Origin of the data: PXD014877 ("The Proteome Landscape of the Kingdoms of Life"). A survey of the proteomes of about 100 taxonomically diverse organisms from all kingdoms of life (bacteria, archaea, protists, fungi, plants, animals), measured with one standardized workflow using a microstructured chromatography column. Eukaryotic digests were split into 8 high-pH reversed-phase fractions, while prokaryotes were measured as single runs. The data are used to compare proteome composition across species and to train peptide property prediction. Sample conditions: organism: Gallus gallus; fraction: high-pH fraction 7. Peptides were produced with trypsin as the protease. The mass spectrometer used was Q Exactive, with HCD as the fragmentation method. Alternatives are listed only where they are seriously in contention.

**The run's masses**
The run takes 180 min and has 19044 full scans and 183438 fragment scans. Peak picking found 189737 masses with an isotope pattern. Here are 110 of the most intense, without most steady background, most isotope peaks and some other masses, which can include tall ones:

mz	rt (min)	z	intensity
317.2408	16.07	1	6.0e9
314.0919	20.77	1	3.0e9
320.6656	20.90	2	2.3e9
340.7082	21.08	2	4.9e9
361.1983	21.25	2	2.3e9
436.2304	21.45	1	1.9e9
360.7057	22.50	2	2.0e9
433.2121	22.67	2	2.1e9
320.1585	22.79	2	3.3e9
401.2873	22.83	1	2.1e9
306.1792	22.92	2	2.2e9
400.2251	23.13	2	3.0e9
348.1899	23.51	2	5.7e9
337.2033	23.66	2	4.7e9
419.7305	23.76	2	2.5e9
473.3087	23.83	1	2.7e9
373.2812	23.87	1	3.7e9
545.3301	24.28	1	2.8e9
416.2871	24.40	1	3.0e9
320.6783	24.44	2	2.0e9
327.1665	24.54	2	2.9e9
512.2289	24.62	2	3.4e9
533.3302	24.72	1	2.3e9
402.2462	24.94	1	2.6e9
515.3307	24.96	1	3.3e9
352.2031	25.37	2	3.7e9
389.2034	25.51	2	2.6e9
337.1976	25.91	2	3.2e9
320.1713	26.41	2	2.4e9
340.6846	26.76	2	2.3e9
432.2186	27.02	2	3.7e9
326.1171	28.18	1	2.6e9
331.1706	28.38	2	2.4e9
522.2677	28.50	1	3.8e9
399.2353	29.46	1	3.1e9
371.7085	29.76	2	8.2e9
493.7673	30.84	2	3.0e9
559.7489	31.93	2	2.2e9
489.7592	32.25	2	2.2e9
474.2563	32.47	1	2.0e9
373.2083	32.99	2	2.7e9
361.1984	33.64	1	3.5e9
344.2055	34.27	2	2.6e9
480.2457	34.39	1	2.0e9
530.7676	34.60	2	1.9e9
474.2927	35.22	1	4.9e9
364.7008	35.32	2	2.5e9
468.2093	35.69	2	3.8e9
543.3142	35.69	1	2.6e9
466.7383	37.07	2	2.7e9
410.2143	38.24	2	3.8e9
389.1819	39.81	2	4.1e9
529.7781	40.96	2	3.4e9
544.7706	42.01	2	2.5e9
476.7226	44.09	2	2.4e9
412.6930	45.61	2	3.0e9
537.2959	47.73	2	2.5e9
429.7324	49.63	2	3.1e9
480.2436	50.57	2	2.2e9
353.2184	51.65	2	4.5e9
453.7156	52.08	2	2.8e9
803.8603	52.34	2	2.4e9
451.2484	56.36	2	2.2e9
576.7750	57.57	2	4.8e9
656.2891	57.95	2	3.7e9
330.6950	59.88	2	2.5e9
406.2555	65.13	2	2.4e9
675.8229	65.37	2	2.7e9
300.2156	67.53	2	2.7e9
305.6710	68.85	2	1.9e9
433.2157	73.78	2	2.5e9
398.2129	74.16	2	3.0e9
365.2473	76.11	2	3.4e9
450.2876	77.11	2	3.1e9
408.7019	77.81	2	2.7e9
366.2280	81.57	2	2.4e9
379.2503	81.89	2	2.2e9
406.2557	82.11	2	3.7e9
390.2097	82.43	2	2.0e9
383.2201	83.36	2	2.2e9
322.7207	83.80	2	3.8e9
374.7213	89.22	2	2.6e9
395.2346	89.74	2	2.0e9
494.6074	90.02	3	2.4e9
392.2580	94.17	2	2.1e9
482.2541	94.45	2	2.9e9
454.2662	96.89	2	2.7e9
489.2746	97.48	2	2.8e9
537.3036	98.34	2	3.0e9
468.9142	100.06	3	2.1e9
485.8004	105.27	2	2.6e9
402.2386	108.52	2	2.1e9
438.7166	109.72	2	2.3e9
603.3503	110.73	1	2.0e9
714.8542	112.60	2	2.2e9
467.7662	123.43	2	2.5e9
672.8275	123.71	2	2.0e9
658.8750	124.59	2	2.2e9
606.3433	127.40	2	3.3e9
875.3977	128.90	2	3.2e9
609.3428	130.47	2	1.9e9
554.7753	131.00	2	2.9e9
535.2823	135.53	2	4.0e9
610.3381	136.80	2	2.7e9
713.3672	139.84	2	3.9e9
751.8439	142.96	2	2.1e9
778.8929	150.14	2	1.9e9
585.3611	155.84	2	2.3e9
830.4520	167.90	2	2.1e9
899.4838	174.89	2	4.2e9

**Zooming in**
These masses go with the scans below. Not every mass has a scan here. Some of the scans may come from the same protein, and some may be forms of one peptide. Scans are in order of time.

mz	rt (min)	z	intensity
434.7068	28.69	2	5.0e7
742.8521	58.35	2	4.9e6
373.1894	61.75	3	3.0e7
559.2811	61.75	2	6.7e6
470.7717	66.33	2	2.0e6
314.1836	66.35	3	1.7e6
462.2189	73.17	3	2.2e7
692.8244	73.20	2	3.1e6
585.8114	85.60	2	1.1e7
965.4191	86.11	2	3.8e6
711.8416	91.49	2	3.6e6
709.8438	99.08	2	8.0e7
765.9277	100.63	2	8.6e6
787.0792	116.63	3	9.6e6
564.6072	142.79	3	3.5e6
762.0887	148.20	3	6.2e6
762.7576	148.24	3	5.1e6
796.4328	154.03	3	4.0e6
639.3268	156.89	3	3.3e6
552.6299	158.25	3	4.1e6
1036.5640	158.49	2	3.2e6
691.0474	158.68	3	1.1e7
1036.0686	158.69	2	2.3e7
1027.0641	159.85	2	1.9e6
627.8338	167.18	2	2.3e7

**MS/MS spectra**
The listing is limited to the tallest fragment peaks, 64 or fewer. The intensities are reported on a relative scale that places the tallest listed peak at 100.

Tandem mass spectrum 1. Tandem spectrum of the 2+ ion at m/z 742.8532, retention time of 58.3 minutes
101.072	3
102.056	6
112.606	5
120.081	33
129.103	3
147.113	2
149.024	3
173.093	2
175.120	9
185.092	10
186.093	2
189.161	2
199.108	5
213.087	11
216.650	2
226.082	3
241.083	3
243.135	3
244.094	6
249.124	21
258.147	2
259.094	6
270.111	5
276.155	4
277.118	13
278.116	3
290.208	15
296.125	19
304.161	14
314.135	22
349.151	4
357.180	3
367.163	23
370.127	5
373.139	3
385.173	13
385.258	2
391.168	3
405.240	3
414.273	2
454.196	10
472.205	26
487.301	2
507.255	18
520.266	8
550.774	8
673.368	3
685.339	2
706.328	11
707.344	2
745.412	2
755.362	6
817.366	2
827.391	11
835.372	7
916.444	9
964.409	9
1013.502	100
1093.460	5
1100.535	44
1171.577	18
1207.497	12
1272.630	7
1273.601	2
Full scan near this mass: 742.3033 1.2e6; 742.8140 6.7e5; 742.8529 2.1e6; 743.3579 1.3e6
Candidates: {"DPTASPGDAGEQAIR": 0.99}
Ions assigned:
immonium Q 101.072
immonium E 102.056
TA internal 173.093
y1 175.120
a2 185.092
PT internal 199.108
b2 213.087
GDA internal 244.094
PGD internal 270.111
b3-H2O 296.125
b3 314.135
a4 357.180
b4-H2O 367.163
DAGE internal 373.139
b4 385.173
b5-H2O 454.196
b5 472.205
y4 487.301
y10^2 507.255
y11^2 550.774
y6 673.368
y14^2 685.339
y9 916.444
y10 1013.502
y11 1100.535
y12 1171.577
y13 1272.630

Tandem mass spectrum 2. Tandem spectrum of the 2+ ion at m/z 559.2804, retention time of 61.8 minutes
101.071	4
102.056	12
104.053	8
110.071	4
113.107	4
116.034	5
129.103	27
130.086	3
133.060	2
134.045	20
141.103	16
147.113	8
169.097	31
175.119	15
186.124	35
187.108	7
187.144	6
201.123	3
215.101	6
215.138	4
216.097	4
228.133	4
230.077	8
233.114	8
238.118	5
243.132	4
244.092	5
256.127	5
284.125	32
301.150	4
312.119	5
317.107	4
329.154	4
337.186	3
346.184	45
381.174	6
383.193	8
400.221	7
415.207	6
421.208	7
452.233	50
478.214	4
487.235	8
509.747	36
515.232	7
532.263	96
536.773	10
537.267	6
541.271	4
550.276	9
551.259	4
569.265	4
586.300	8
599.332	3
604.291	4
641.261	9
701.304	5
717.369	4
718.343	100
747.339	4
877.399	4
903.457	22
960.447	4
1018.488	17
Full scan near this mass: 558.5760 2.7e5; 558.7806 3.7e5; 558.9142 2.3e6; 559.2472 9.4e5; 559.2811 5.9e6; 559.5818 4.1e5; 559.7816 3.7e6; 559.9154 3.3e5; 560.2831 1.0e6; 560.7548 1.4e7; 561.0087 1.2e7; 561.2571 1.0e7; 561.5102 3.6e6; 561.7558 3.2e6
Candidates: {"VDK[+57.0215]WWGNR": 0.90}
Ions assigned:
y1 175.119
a2 187.108
b2 215.101
DK[+57.0215] internal 301.150
y3-NH3 329.154
y3 346.184
b3-NH3 383.193
b3 400.221
b6^2 415.207
y6^2 452.233
DK[+57.0215]W internal 487.235
y7^2 509.747
y4-NH3 515.232
y4 532.263
parent-H2O^2 550.276
b4 586.300
y5 718.343
y6 903.457
y7 1018.488

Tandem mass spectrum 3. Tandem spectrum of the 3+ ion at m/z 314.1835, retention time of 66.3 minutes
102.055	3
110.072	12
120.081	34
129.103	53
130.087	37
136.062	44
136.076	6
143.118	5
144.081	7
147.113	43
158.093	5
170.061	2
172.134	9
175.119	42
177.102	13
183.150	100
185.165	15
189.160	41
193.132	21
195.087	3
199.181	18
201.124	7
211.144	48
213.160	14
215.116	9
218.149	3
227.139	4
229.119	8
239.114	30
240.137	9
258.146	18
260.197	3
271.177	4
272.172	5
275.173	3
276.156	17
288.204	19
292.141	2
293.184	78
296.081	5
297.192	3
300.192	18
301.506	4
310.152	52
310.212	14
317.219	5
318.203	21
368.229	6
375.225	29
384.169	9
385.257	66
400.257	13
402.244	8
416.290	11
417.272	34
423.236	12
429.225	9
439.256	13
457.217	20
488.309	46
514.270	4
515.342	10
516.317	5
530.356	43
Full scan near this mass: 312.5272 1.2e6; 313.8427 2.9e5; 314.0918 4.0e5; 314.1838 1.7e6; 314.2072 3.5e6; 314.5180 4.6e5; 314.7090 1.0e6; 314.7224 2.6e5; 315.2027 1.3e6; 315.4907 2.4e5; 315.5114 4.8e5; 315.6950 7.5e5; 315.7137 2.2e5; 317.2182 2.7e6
Candidates: {"THAFVPIR": 0.90}
Ions assigned:
immonium H 110.072
immonium F 120.081
y1-NH3 158.093
y1 175.119
y3^2 193.132
b2 239.114
y2-NH3 271.177
y2 288.204
b3-H2O 292.141
b3 310.152
VPI internal 310.212
y3-NH3 368.229
y3 385.257
a4 429.225
b4 457.217

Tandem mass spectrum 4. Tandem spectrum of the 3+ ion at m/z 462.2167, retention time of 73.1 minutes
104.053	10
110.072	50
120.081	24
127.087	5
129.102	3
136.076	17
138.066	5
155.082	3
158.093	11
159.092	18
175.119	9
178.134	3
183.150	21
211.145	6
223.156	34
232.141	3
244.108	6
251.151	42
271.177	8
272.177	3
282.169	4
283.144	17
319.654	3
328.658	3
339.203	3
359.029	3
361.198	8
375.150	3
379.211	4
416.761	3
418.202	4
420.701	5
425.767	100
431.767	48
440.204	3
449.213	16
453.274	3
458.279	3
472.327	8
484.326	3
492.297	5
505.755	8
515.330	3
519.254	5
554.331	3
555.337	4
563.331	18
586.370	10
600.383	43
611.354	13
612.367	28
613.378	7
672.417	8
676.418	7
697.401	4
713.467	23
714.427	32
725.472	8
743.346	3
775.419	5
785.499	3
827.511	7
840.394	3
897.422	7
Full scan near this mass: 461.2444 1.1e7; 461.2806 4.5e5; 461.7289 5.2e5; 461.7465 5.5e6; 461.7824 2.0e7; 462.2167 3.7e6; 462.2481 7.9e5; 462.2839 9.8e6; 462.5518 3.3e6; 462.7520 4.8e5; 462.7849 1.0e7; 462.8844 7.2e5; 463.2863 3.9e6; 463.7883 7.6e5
Candidates: {"MGWLGPSHTGEGR": 0.90}
Ions assigned:
immonium M 104.053
immonium H 110.072
y1-NH3 158.093
immonium W 159.092
y1 175.119
y2 232.141
y6-H2O^2 319.654
y6^2 328.658
b3 375.150
y4 418.202
y8^2 420.701
y9-H2O^2 440.204
y9^2 449.213
y10^2 505.755
y5 519.254
y7 743.346
y8 840.394
y9 897.422

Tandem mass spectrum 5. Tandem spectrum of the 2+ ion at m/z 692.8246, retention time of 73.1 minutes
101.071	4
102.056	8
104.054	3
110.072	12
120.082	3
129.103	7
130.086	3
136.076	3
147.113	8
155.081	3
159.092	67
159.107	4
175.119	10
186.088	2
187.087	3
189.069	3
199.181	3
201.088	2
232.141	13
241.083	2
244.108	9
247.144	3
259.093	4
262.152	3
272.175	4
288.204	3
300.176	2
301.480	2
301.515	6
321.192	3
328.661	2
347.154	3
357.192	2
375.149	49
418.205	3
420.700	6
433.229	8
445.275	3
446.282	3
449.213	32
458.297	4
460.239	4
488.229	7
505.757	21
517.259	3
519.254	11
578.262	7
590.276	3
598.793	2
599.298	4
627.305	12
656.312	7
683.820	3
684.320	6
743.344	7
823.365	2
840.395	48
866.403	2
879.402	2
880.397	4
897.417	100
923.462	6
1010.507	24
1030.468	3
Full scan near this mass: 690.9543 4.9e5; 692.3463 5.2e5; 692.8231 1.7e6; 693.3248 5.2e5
Same neutral mass as scan 4, at another charge and at about the same time. Recurring here: that scan's y5, y6^2, y7, y8, y8^2, y9, y9^2 and y10^2.
Candidates: {"MGWLGPSHTGEGR": 0.99}
Ions assigned:
immonium E 102.056
immonium M 104.054
immonium H 110.072
GP internal 155.081
immonium W 159.092
y1 175.119
b2 189.069
y2 232.141
GW internal 244.108
y6^2 328.661
a3 347.154
GWL internal 357.192
b3 375.149
y4 418.205
y8^2 420.700
y9^2 449.213
a4 460.239
b4 488.229
y10^2 505.757
y5 519.254
y11-NH3^2 590.276
y11^2 598.793
y12^2 627.305
y6 656.312
parent-H2O^2 683.820
parent-NH3^2 684.320
y7 743.344
y8-NH3 823.365
y8 840.395
b8 866.403
y9-H2O 879.402
y9-NH3 880.397
y9 897.417
y10 1010.507

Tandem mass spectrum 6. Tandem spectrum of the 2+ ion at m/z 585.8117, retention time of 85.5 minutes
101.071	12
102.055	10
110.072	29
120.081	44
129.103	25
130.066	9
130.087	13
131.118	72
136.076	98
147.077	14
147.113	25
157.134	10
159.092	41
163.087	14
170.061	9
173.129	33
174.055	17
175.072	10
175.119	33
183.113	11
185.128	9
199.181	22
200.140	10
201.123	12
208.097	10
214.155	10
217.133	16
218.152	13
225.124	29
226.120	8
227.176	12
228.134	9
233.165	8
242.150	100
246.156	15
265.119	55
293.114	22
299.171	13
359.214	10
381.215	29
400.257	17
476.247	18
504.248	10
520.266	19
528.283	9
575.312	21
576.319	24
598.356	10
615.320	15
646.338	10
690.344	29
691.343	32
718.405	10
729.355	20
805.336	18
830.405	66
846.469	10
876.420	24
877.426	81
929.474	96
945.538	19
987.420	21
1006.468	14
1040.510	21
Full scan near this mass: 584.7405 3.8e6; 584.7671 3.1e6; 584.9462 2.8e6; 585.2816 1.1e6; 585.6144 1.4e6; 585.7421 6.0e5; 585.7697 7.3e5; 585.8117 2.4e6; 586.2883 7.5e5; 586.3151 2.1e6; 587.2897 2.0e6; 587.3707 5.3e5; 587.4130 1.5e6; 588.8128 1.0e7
Candidates: {"LQVTNSFYAK": 0.99}
Ions assigned:
immonium Q 101.071
immonium F 120.081
y1-H2O 129.103
y1-NH3 130.087
immonium Y 136.076
y1 147.113
y2-H2O 200.140
y2-NH3 201.123
a2 214.155
y2 218.152
b2-NH3 225.124
b2 242.150
y3 381.215
y9-H2O^2 520.266
y4 528.283
y5 615.320
y6 729.355
y7 830.405
y8 929.474
y9-NH3 1040.510

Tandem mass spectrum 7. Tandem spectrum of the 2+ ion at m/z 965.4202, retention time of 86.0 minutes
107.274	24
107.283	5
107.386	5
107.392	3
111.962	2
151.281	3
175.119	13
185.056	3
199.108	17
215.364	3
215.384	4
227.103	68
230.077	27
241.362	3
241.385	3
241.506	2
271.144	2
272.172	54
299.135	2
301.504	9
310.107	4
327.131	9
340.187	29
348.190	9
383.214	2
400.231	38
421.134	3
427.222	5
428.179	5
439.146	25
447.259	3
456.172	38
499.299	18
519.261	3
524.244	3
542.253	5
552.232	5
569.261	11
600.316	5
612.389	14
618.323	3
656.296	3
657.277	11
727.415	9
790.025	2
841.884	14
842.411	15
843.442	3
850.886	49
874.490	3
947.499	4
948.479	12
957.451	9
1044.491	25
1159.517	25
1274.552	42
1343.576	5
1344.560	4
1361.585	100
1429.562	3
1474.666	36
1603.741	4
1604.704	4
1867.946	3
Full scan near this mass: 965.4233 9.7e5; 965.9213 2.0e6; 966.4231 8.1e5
Candidates: {"DNPELSDDSDDDIVQPR": 0.99}
Ions assigned:
y1 175.119
PE-CO internal 199.108
PE internal 227.103
b2 230.077
y2 272.172
a3 299.135
b3-NH3 310.107
b3 327.131
PEL internal 340.187
y3 400.231
PELS internal 427.222
a4 428.179
b4-NH3 439.146
b4 456.172
y4 499.299
b5-NH3 552.232
b5 569.261
y5 612.389
b6 656.296
PELSDD internal 657.277
y6 727.415
y15-H2O^2 841.884
y15^2 850.886
y9 1044.491
y10 1159.517
y11 1274.552
y12-H2O 1343.576
y12-NH3 1344.560
y12 1361.585
y13 1474.666

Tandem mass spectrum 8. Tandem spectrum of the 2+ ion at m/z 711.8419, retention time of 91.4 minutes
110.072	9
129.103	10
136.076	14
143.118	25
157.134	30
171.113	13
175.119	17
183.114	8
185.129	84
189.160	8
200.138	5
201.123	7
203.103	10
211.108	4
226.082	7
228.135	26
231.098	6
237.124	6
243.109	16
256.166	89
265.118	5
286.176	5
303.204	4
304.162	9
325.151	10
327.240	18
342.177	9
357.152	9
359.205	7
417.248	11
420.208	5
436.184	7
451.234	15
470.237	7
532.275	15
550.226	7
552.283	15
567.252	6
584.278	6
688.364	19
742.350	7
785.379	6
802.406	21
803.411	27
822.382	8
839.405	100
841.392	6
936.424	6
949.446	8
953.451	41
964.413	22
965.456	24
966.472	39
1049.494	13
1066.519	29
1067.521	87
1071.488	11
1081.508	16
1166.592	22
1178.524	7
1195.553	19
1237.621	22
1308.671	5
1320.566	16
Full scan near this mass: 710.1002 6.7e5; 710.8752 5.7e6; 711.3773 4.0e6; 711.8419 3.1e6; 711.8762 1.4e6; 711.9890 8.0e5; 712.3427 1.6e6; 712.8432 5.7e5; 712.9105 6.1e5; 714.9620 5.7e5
Candidates: {"LNNQNPW[+3.9949]TFER": 0.90}
Ions assigned:
y1 175.119
a2 200.138
b2-NH3 211.108
b2 228.135
y2 304.162
b3-NH3 325.151
b3 342.177
NNQ internal 357.152
y6^2 420.208
y3 451.234
b4 470.237
y4 552.283
b5-NH3 567.252
b5 584.278
y5 742.350
y6-NH3 822.382
y6 839.405
y7-NH3 936.424
y7 953.451
y8 1081.508
y9-NH3 1178.524
y9 1195.553

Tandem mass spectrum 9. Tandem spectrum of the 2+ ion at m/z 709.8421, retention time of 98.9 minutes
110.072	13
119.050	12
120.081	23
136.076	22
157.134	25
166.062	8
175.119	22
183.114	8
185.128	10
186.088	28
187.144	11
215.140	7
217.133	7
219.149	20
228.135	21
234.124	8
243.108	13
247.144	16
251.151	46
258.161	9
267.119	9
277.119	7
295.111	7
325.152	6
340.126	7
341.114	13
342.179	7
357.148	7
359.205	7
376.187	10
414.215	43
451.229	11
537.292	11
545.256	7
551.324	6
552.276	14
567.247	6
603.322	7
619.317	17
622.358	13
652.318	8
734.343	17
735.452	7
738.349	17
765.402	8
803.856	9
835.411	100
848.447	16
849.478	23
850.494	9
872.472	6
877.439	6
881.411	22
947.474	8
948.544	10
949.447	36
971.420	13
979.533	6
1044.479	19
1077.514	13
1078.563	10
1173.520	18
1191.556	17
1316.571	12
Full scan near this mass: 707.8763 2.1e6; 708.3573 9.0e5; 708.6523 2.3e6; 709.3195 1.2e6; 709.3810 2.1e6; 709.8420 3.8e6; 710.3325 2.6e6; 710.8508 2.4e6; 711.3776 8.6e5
Relative to scan 8, the neutral mass is about 4.00 Da lighter. Shared peaks include that scan's b2, b3, y1, y3 and y4. Moved by the same mass: that scan's y5 to 738.349, y6 to 835.411, y7 to 949.447, y8 to 1077.514, y9 to 1191.556.
Candidates: {"LNNQNPWTFER": 0.99}
Ions assigned:
immonium F 120.081
y1 175.119
b2 228.135
b3-NH3 325.152
b3 342.179
y3 451.229
y4 552.276
b5-NH3 567.247
y5 738.349
y6 835.411
y7 949.447
y8 1077.514
y9 1191.556

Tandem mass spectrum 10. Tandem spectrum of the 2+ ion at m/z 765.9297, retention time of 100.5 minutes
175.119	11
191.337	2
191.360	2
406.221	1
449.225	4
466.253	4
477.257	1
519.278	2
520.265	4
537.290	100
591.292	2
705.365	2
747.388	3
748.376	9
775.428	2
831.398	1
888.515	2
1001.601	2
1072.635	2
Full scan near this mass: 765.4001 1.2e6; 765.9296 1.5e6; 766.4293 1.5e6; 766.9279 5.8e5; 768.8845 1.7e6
Candidates: {"VSNSAALIQQATTVK": 0.90}
Ions assigned:
y7 775.428
y8 888.515
y9 1001.601
y10 1072.635

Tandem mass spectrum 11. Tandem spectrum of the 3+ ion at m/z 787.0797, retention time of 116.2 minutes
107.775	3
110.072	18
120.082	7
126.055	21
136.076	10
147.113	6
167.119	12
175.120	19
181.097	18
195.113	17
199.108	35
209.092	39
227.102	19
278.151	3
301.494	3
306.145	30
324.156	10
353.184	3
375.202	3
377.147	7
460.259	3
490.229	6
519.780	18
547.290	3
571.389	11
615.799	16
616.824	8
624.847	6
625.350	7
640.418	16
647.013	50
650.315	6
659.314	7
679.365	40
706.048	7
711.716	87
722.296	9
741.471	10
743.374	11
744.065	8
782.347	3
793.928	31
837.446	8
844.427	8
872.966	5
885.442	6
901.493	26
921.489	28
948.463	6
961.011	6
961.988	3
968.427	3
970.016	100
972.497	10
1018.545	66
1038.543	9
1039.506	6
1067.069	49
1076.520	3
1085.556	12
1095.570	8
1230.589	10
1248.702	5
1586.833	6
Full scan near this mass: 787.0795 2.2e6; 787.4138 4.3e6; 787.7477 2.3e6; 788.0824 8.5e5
Candidates: {"EPPPPPASPGPSPLHC[+57.0215]TPVGVIR": 0.99}
Ions assigned:
immonium H 110.072
PP-CO internal 167.119
y1 175.120
PP internal 195.113
a2 199.108
b2-H2O 209.092
b2 227.102
b3-H2O 306.145
b3 324.156
PPAS internal 353.184
PPPPA internal 460.259
y9^2 519.780
PPPPAS internal 547.290
y11^2 624.847
y11^2+i 625.350
y6 640.418
y20^3 679.365
y21^3 711.716
y7 741.471
y22^3 744.065
y15^2 793.928
y16^2 837.446
y17^2 872.966
y8 901.493
y18^2 921.489
y19-H2O^2 961.011
y19^2 970.016
y20^2 1018.545
y9 1038.543
y21^2 1067.069
y11 1248.702
y15 1586.833

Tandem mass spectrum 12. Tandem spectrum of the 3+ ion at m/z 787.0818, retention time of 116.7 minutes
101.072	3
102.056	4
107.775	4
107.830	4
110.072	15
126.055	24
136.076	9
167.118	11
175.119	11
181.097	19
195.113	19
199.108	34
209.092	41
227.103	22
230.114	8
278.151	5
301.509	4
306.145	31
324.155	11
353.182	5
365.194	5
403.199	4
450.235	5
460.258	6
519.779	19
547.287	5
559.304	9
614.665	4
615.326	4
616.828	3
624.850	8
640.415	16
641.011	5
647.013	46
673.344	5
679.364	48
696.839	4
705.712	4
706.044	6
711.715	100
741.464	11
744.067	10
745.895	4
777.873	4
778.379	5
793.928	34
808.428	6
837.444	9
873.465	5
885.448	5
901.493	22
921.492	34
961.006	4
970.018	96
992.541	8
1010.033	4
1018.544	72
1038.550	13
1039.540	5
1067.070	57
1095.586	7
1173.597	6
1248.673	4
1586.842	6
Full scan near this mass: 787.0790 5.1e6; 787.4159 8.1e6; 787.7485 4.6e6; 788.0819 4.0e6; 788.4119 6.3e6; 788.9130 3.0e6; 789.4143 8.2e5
The same precursor as scan 11. Recurring here: scan 11's y16^2, y18^2, y19^2, y20^2, y20^3, y21^2, y21^3 and y22^3.
Candidates: {"EPPPPPASPGPSPLHC[+57.0215]TPVGVIR": 0.99}
Ions assigned:
a1 102.056
immonium H 110.072
PP-CO internal 167.118
y1 175.119
PP internal 195.113
a2 199.108
b2-H2O 209.092
b2 227.103
b3-H2O 306.145
b3 324.155
PPAS internal 353.182
b4-H2O 403.199
PPPAS internal 450.235
PPPPA internal 460.258
y9^2 519.779
PPPPAS internal 547.287
y11^2 624.850
y6 640.415
y20^3 679.364
y21^3 711.715
y7 741.464
y22^3 744.067
y15^2 793.928
y16^2 837.444
y8 901.493
y18^2 921.492
y19-H2O^2 961.006
y19^2 970.018
y20-NH3^2 1010.033
y20^2 1018.544
y9 1038.550
y21^2 1067.070
y15 1586.842

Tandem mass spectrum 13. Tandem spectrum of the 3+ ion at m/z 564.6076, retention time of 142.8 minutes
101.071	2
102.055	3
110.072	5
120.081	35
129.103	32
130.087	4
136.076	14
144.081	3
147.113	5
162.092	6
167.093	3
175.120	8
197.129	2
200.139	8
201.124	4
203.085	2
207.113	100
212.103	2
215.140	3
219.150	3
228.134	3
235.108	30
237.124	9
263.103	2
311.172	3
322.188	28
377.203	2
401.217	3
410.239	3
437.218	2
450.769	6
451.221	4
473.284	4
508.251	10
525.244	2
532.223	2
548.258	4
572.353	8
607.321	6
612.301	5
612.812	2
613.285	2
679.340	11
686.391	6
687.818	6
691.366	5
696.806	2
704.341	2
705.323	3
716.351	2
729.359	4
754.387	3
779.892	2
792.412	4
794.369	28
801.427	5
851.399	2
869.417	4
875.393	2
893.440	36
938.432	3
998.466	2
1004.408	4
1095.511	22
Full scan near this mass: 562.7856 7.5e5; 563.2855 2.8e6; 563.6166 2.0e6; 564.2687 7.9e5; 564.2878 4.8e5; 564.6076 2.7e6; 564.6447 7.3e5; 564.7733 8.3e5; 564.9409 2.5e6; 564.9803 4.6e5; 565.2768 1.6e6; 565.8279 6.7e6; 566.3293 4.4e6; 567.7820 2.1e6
Candidates: {"SFYAKPEDFVADFR": 0.99}
Ions assigned:
immonium E 102.055
immonium F 120.081
immonium Y 136.076
y1 175.120
AK internal 200.139
a2 207.113
b2 235.108
DF internal 263.103
y2 322.188
y3 437.218
y4 508.251
y9^2 548.258
y5 607.321
y10^2 612.301
y12^2 729.359
y6 754.387
y13-NH3^2 794.369
y7-H2O 851.399
y7 869.417
b8 938.432
y8 998.466
y9 1095.511

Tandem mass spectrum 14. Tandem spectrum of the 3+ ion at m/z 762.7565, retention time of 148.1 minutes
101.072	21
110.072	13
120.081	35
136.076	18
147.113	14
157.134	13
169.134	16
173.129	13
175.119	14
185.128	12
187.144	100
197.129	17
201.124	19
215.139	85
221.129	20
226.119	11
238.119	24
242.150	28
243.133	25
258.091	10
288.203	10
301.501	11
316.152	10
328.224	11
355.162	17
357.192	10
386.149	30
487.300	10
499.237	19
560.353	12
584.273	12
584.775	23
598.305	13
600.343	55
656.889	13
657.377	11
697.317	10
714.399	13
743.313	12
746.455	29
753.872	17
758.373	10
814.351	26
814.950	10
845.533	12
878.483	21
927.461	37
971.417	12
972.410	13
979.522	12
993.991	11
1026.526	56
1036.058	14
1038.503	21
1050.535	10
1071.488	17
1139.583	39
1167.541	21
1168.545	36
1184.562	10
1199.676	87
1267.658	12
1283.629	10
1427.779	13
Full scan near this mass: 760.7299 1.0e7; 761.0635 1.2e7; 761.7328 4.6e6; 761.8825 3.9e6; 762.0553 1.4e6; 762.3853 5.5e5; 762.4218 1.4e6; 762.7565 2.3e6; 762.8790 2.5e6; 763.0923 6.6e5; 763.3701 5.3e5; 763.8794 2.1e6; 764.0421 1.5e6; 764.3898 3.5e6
Candidates: {"TILSN[+0.9840]QTVDIPEQVSVSLKGR picked at isotope +1": 0.50, "TILSNQTVDIPEQVSVSLKGR picked at isotope +2": 0.35}
Deamidation and a 13C precursor both add about 1 Da.
Ions assigned for the leading candidate:
immonium Q 101.072
y1 175.119
a2 187.144
b2-H2O 197.129
b2 215.139
LSN[+0.9840] internal 316.152
b3 328.224
PEQ internal 355.162
y9^2 487.300
y5 560.353
y11^2 600.343
y12^2 656.889
y13^2 714.399
y7 746.455
y16^2 878.483
y18^2 979.522
y19^2 1036.058
y11 1199.676
y13 1427.779

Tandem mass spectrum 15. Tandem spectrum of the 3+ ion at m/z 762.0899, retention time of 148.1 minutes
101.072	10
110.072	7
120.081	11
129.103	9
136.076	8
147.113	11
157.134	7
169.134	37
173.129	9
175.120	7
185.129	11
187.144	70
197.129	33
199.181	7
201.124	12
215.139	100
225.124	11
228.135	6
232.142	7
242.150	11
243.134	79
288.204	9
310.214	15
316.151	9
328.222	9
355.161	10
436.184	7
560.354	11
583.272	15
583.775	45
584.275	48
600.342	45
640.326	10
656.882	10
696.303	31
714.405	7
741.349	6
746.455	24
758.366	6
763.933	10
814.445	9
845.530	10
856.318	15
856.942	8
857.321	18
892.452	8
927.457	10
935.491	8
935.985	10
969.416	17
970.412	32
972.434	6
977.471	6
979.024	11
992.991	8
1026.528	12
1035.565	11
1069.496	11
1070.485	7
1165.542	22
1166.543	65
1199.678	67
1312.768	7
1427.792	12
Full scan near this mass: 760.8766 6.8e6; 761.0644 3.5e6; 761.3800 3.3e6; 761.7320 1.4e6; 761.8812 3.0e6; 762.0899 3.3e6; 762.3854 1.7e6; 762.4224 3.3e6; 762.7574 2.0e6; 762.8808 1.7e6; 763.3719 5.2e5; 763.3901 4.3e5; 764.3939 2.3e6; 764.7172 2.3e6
Candidates: {"TILSNQTVDIPEQVSVSLKGR": 0.99}
Ions assigned:
immonium Q 101.072
LS-CO internal 173.129
y1 175.120
a2 187.144
b2-H2O 197.129
LS internal 201.124
b2 215.139
QV internal 228.135
y2 232.142
b3-H2O 310.214
TVD internal 316.151
b3 328.222
PEQ internal 355.161
y5 560.354
y11^2 600.342
b6-NH3 640.326
y12^2 656.882
y13^2 714.405
y7 746.455
y14^2 763.933
y8 845.530
y18^2 979.024
y19^2 1035.565
y11 1199.678
y12 1312.768
y13 1427.792

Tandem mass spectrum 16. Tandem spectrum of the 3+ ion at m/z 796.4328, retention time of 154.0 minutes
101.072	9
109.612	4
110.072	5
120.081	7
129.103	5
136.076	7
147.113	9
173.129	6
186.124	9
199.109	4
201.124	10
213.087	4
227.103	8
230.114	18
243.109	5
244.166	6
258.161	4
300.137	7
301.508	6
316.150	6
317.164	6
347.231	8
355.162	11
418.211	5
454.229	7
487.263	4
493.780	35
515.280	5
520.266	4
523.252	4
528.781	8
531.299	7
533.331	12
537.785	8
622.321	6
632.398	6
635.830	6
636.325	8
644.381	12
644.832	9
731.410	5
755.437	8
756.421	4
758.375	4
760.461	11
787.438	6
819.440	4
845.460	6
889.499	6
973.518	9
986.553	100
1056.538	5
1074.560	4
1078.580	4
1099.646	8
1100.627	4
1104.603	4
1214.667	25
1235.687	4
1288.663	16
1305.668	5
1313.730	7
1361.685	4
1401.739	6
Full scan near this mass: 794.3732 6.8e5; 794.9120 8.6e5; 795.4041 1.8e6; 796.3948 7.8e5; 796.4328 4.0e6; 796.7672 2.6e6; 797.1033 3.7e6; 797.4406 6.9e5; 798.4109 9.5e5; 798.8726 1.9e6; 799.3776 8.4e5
Candidates: {"MK[+57.0215]TILSNQTVDIPEQVSVSLK": 0.70, "anything else": 0.30}
Ions assigned:
immonium Q 101.072
y1-H2O 129.103
y1 147.113
LS-CO internal 173.129
PE-CO internal 199.109
LS internal 201.124
PE internal 227.103
QT internal 230.114
NQ internal 243.109
y5-H2O^2 258.161
b2-NH3 300.137
TVD internal 316.150
b2 317.164
y3 347.231
PEQ internal 355.162
b3 418.211
PEQV internal 454.229
b8^2 487.263
y9^2 493.780
b9-H2O^2 528.781
b4 531.299
y5 533.331
b9^2 537.785
y6 632.398
b11-H2O^2 635.830
b11-NH3^2 636.325
b5 644.381
b11^2 644.832
b6 731.410
y7 760.461
b7 845.460
y8 889.499
b8 973.518
y9 986.553
b9-H2O 1056.538
b9 1074.560
y10 1099.646
y11 1214.667
b11 1288.663
y12 1313.730
b12 1401.739

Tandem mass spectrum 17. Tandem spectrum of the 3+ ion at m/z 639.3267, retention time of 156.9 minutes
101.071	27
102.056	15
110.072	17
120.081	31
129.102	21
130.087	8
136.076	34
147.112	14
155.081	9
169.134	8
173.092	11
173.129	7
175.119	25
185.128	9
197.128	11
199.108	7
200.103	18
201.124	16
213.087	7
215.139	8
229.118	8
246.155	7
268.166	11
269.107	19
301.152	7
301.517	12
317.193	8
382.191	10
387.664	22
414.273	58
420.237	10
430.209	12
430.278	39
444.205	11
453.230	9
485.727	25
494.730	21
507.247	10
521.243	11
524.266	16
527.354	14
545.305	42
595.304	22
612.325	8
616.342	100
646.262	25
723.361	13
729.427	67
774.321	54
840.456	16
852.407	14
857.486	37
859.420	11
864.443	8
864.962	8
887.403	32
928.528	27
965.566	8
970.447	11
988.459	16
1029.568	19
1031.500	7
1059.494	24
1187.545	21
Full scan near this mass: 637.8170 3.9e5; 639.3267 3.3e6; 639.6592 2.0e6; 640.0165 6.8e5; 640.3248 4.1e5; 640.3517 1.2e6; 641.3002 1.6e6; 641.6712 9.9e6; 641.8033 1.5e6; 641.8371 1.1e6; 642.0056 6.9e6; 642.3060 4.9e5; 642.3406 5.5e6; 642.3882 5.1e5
Candidates: {"C[+57.0215]DRVDQLTAQLADLAAR": 0.99}
Ions assigned:
immonium Q 101.071
TA-H2O internal 155.081
TA internal 173.092
y1 175.119
LA internal 185.128
LT-H2O internal 197.128
AQ internal 200.103
DL-CO internal 201.124
LT internal 215.139
DL internal 229.118
y2 246.155
TAQ internal 301.152
y3 317.193
b6^2 387.664
y8-H2O^2 420.237
y4 430.278
b7^2 444.205
b8-H2O^2 485.727
b8^2 494.730
b9-H2O^2 521.243
y5 545.305
y6 616.342
b5 646.262
y7 729.427
b6 774.321
y8-NH3 840.456
y8 857.486
b7 887.403
y9 928.528
b8-H2O 970.447
b8 988.459
y10 1029.568
a9 1031.500
b9 1059.494
b10 1187.545

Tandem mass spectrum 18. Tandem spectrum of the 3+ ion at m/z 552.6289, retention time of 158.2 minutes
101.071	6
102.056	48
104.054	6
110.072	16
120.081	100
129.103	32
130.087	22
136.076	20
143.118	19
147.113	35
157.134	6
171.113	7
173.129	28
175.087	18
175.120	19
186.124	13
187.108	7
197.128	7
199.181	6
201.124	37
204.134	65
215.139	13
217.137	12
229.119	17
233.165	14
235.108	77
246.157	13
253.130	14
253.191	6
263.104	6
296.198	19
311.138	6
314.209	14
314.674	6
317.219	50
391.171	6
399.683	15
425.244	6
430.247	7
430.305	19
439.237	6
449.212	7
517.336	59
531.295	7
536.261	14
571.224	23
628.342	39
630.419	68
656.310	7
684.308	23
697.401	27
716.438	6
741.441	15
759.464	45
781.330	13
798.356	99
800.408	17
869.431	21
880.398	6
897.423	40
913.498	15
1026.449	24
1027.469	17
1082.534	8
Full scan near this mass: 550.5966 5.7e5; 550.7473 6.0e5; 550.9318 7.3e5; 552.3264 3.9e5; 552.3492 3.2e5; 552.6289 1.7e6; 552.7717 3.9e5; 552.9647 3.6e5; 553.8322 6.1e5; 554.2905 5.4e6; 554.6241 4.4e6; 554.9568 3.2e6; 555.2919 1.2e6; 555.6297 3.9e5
Candidates: {"DFNH[+57.0215]INVELSLLGK": 0.70, "anything else": 0.30}
Ions assigned:
immonium E 102.056
immonium H 110.072
immonium F 120.081
y1-H2O 129.103
y1-NH3 130.087
LG-CO internal 143.118
y1 147.113
LG internal 171.113
LS-CO internal 173.129
y2-H2O 186.124
y2-NH3 187.108
LS internal 201.124
y2 204.134
VE internal 229.119
a2 235.108
b2 263.104
LSL-H2O internal 296.198
LSL internal 314.209
y3 317.219
b6-NH3^2 391.171
b6^2 399.683
y4 430.305
b7^2 449.212
y5 517.336
NH[+57.0215]IN internal 536.261
b4 571.224
y6 630.419
b5 684.308
y12^2 697.401
y7-H2O 741.441
y7 759.464
b6-NH3 781.330
b6 798.356
a7 869.431
b7-NH3 880.398
b7 897.423

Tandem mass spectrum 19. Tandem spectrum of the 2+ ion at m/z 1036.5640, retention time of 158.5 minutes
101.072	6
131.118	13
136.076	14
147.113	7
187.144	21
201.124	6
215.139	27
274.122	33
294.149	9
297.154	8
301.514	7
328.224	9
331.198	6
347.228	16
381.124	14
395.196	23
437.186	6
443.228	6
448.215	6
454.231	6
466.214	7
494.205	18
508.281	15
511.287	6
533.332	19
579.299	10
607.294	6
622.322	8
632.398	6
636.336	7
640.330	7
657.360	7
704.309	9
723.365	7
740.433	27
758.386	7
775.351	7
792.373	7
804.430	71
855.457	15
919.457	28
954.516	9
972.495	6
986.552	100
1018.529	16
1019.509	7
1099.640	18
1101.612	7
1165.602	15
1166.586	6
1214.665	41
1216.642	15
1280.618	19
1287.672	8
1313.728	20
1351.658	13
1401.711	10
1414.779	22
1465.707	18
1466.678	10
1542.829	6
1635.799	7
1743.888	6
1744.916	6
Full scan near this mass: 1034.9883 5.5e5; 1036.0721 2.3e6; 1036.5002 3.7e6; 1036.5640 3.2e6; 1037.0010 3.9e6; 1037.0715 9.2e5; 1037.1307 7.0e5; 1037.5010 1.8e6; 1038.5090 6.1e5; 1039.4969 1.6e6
Candidates: {"TILSNQTVDIPEQVSVSLK picked at isotope +1": 0.99}
Ions assigned:
immonium Q 101.072
y1 147.113
a2 187.144
b2 215.139
b3 328.224
y3 347.228
LSNQ internal 443.228
PEQV internal 454.231
b5-H2O 511.287
y5 533.332
y6 632.398
b6-NH3 640.330
b6 657.360
b9 972.495
y9 986.552
y10 1099.640
b11-NH3 1165.602
y11 1214.665
y12 1313.728
y13 1414.779
y14 1542.829
y16 1743.888

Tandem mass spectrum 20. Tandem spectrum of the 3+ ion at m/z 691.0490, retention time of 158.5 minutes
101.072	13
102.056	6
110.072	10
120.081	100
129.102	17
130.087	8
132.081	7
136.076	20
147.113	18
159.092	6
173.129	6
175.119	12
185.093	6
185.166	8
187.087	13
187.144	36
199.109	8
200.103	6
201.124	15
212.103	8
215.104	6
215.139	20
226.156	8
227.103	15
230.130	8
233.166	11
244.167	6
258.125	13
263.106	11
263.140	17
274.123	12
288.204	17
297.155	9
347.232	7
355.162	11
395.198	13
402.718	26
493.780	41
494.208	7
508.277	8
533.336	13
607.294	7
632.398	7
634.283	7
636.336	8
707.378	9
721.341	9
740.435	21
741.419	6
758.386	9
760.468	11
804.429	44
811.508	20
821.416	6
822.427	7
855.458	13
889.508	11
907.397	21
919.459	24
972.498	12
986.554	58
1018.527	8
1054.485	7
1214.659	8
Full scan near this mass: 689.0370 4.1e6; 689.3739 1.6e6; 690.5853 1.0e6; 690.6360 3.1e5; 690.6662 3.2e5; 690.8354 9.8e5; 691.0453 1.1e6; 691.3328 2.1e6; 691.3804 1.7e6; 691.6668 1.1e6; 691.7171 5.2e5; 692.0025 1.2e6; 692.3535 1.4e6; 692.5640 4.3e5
Compared with scan 15, the neutral mass is about 213.12 Da lighter. Shared peaks include that scan's b2. Moved by the same mass, divided by the ion's charge: scan 15's y5 to 347.232 (y3 here), y7 to 533.336 (y5 here), y8 to 632.398 (y6 here), y11 to 986.554 (y9 here), y11^2 to 493.780 (y9^2 here).
Candidates: {"TILSNQTVDIPEQVSVSLK": 0.99}
Ions assigned:
immonium Q 101.072
immonium E 102.056
y1-H2O 129.102
y1-NH3 130.087
y1 147.113
a2 187.144
b2 215.139
y3 347.232
PEQ internal 355.162
y9^2 493.780
y5 533.336
y6 632.398
y7 760.468
y8 889.508
b9 972.498
y9 986.554
y11 1214.659
Probably mixed in: LC[+57.0215]YGLNADFVDPAQITM[+15.9949]K (3+), giving b2 274.123, y3 395.198, b4 494.208, y4 508.277, b5 607.294, y5 636.336, y6 707.378, y7 804.429, b8 907.397, y8 919.459, y9 1018.527

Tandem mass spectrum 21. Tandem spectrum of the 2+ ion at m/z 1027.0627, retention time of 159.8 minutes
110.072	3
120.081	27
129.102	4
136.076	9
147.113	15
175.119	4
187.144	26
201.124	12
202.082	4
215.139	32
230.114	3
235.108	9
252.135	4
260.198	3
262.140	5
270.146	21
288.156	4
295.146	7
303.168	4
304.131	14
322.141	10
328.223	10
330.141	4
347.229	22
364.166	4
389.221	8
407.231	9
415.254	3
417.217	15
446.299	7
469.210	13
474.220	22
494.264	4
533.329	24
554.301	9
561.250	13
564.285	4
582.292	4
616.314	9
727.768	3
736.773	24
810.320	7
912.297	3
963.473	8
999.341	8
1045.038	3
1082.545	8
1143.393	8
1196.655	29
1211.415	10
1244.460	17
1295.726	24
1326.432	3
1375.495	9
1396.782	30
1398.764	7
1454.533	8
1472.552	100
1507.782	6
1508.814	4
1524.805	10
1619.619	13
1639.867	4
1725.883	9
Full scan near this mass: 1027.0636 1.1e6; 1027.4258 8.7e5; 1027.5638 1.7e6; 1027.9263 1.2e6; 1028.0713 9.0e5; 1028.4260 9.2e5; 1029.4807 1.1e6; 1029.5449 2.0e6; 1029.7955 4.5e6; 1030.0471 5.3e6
Compared with scan 20, this peptide measures about 18.01 Da lighter. Recurring here: scan 20's b2, y1, y3 and y5. Moved by the same mass: scan 20's y11 to 1196.655.
Candidates: {"TILSNQTVD[-18.0106]IPEQVSVSLK": 0.65, "TILSNQTVDIPE[-18.0106]QVSVSLK": 0.20, "anything else": 0.15}
Positional isomers that this scan does not fully resolve.
Ions assigned for the leading candidate:
y1-H2O 129.102
y1 147.113
a2 187.144
b2 215.139
y2 260.198
b3 328.223
SNQ internal 330.141
y3 347.229
VD[-18.0106]IP internal 407.231
b4 415.254
y4 446.299
y5 533.329
y11 1196.655
y12 1295.726
y13 1396.782
y14-NH3 1507.782
y16 1725.883

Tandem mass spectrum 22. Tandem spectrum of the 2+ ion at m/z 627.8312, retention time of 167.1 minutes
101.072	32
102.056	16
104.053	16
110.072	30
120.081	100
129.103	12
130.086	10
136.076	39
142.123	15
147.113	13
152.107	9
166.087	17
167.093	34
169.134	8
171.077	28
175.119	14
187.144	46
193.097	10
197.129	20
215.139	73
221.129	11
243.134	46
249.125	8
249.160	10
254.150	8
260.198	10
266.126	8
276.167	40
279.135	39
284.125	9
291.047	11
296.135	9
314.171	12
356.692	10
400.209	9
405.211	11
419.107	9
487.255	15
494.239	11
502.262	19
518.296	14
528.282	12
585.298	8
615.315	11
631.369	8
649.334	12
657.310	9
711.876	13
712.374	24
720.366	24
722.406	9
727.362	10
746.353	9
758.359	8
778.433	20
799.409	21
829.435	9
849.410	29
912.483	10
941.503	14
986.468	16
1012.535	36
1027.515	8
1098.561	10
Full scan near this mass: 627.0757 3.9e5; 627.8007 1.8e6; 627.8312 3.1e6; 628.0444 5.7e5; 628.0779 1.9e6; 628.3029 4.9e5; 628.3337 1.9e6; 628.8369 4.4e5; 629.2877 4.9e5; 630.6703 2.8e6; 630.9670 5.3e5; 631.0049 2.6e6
Candidates: {"LEAYFEELLK": 0.90}
Ions assigned:
immonium E 102.056
immonium F 120.081
y1-H2O 129.103
y1-NH3 130.086
immonium Y 136.076
y1 147.113
a2 215.139
b2 243.134
y2 260.198
b3 314.171
y5 631.369
y6 778.433
y7 941.503
y8 1012.535

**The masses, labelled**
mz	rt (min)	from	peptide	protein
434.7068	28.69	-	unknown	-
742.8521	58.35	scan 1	DPTASPGDAGEQAIR	VCL
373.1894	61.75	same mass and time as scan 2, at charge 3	VDK[+57.0215]WWGNR	RPL9
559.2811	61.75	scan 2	VDK[+57.0215]WWGNR	RPL9
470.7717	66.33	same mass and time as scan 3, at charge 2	THAFVPIR	CEP192
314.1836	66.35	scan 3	THAFVPIR	CEP192
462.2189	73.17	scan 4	MGWLGPSHTGEGR	TRIM24
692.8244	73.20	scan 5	MGWLGPSHTGEGR	TRIM24
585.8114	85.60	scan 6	LQVTNSFYAK	TRIM24
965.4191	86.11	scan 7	DNPELSDDSDDDIVQPR	TRIM24
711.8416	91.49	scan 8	LNNQNPW[+3.9949]TFER	Mrpl16
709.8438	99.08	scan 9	LNNQNPWTFER	Mrpl16
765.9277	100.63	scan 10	VSNSAALIQQATTVK	RPL9
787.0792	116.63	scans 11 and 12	EPPPPPASPGPSPLHC[+57.0215]TPVGVIR	TRIM24
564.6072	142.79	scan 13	SFYAKPEDFVADFR	TRIM24
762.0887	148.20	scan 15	TILSNQTVDIPEQVSVSLKGR	RPL9
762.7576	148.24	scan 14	TILSN[+0.9840]QTVDIPEQVSVSLKGR picked at isotope +1 (uncertain)	RPL9
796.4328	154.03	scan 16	MK[+57.0215]TILSNQTVDIPEQVSVSLK (uncertain)	RPL9, if the peptide is right
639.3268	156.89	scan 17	C[+57.0215]DRVDQLTAQLADLAAR	VCL
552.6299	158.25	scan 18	DFNH[+57.0215]INVELSLLGK (uncertain)	RPL9, if the peptide is right
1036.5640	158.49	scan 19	TILSNQTVDIPEQVSVSLK picked at isotope +1	RPL9
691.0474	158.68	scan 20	TILSNQTVDIPEQVSVSLK	RPL9
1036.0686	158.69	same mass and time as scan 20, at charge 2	TILSNQTVDIPEQVSVSLK	RPL9
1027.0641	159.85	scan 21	TILSNQTVD[-18.0106]IPEQVSVSLK (site uncertain)	RPL9
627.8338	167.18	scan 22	LEAYFEELLK	TRIM24

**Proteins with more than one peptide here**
- Scans 1 and 17: 2 peptides of Vinculin (VCL, P26234, Sus scrofa). These scans cover residues 287-301 and 546-562 of its 1135 residues.
- Scans 2, 10, 14, 15, 19, 20 and 21: 4 peptides of Large ribosomal subunit protein uL6 (RPL9, A0A1D5NVI1). These scans cover residues 3-23, 57-64 and 154-168 of its 192 residues. Scans 16 and 18 may belong here too.
- Scans 4, 5, 6, 7, 11, 12, 13 and 22: 6 peptides of RING-type E3 ubiquitin transferase (TRIM24, A0A8V0YII6). These scans cover residues 10-32, 707-719, 852-870, 893-902 and 921-937 of its 950 residues.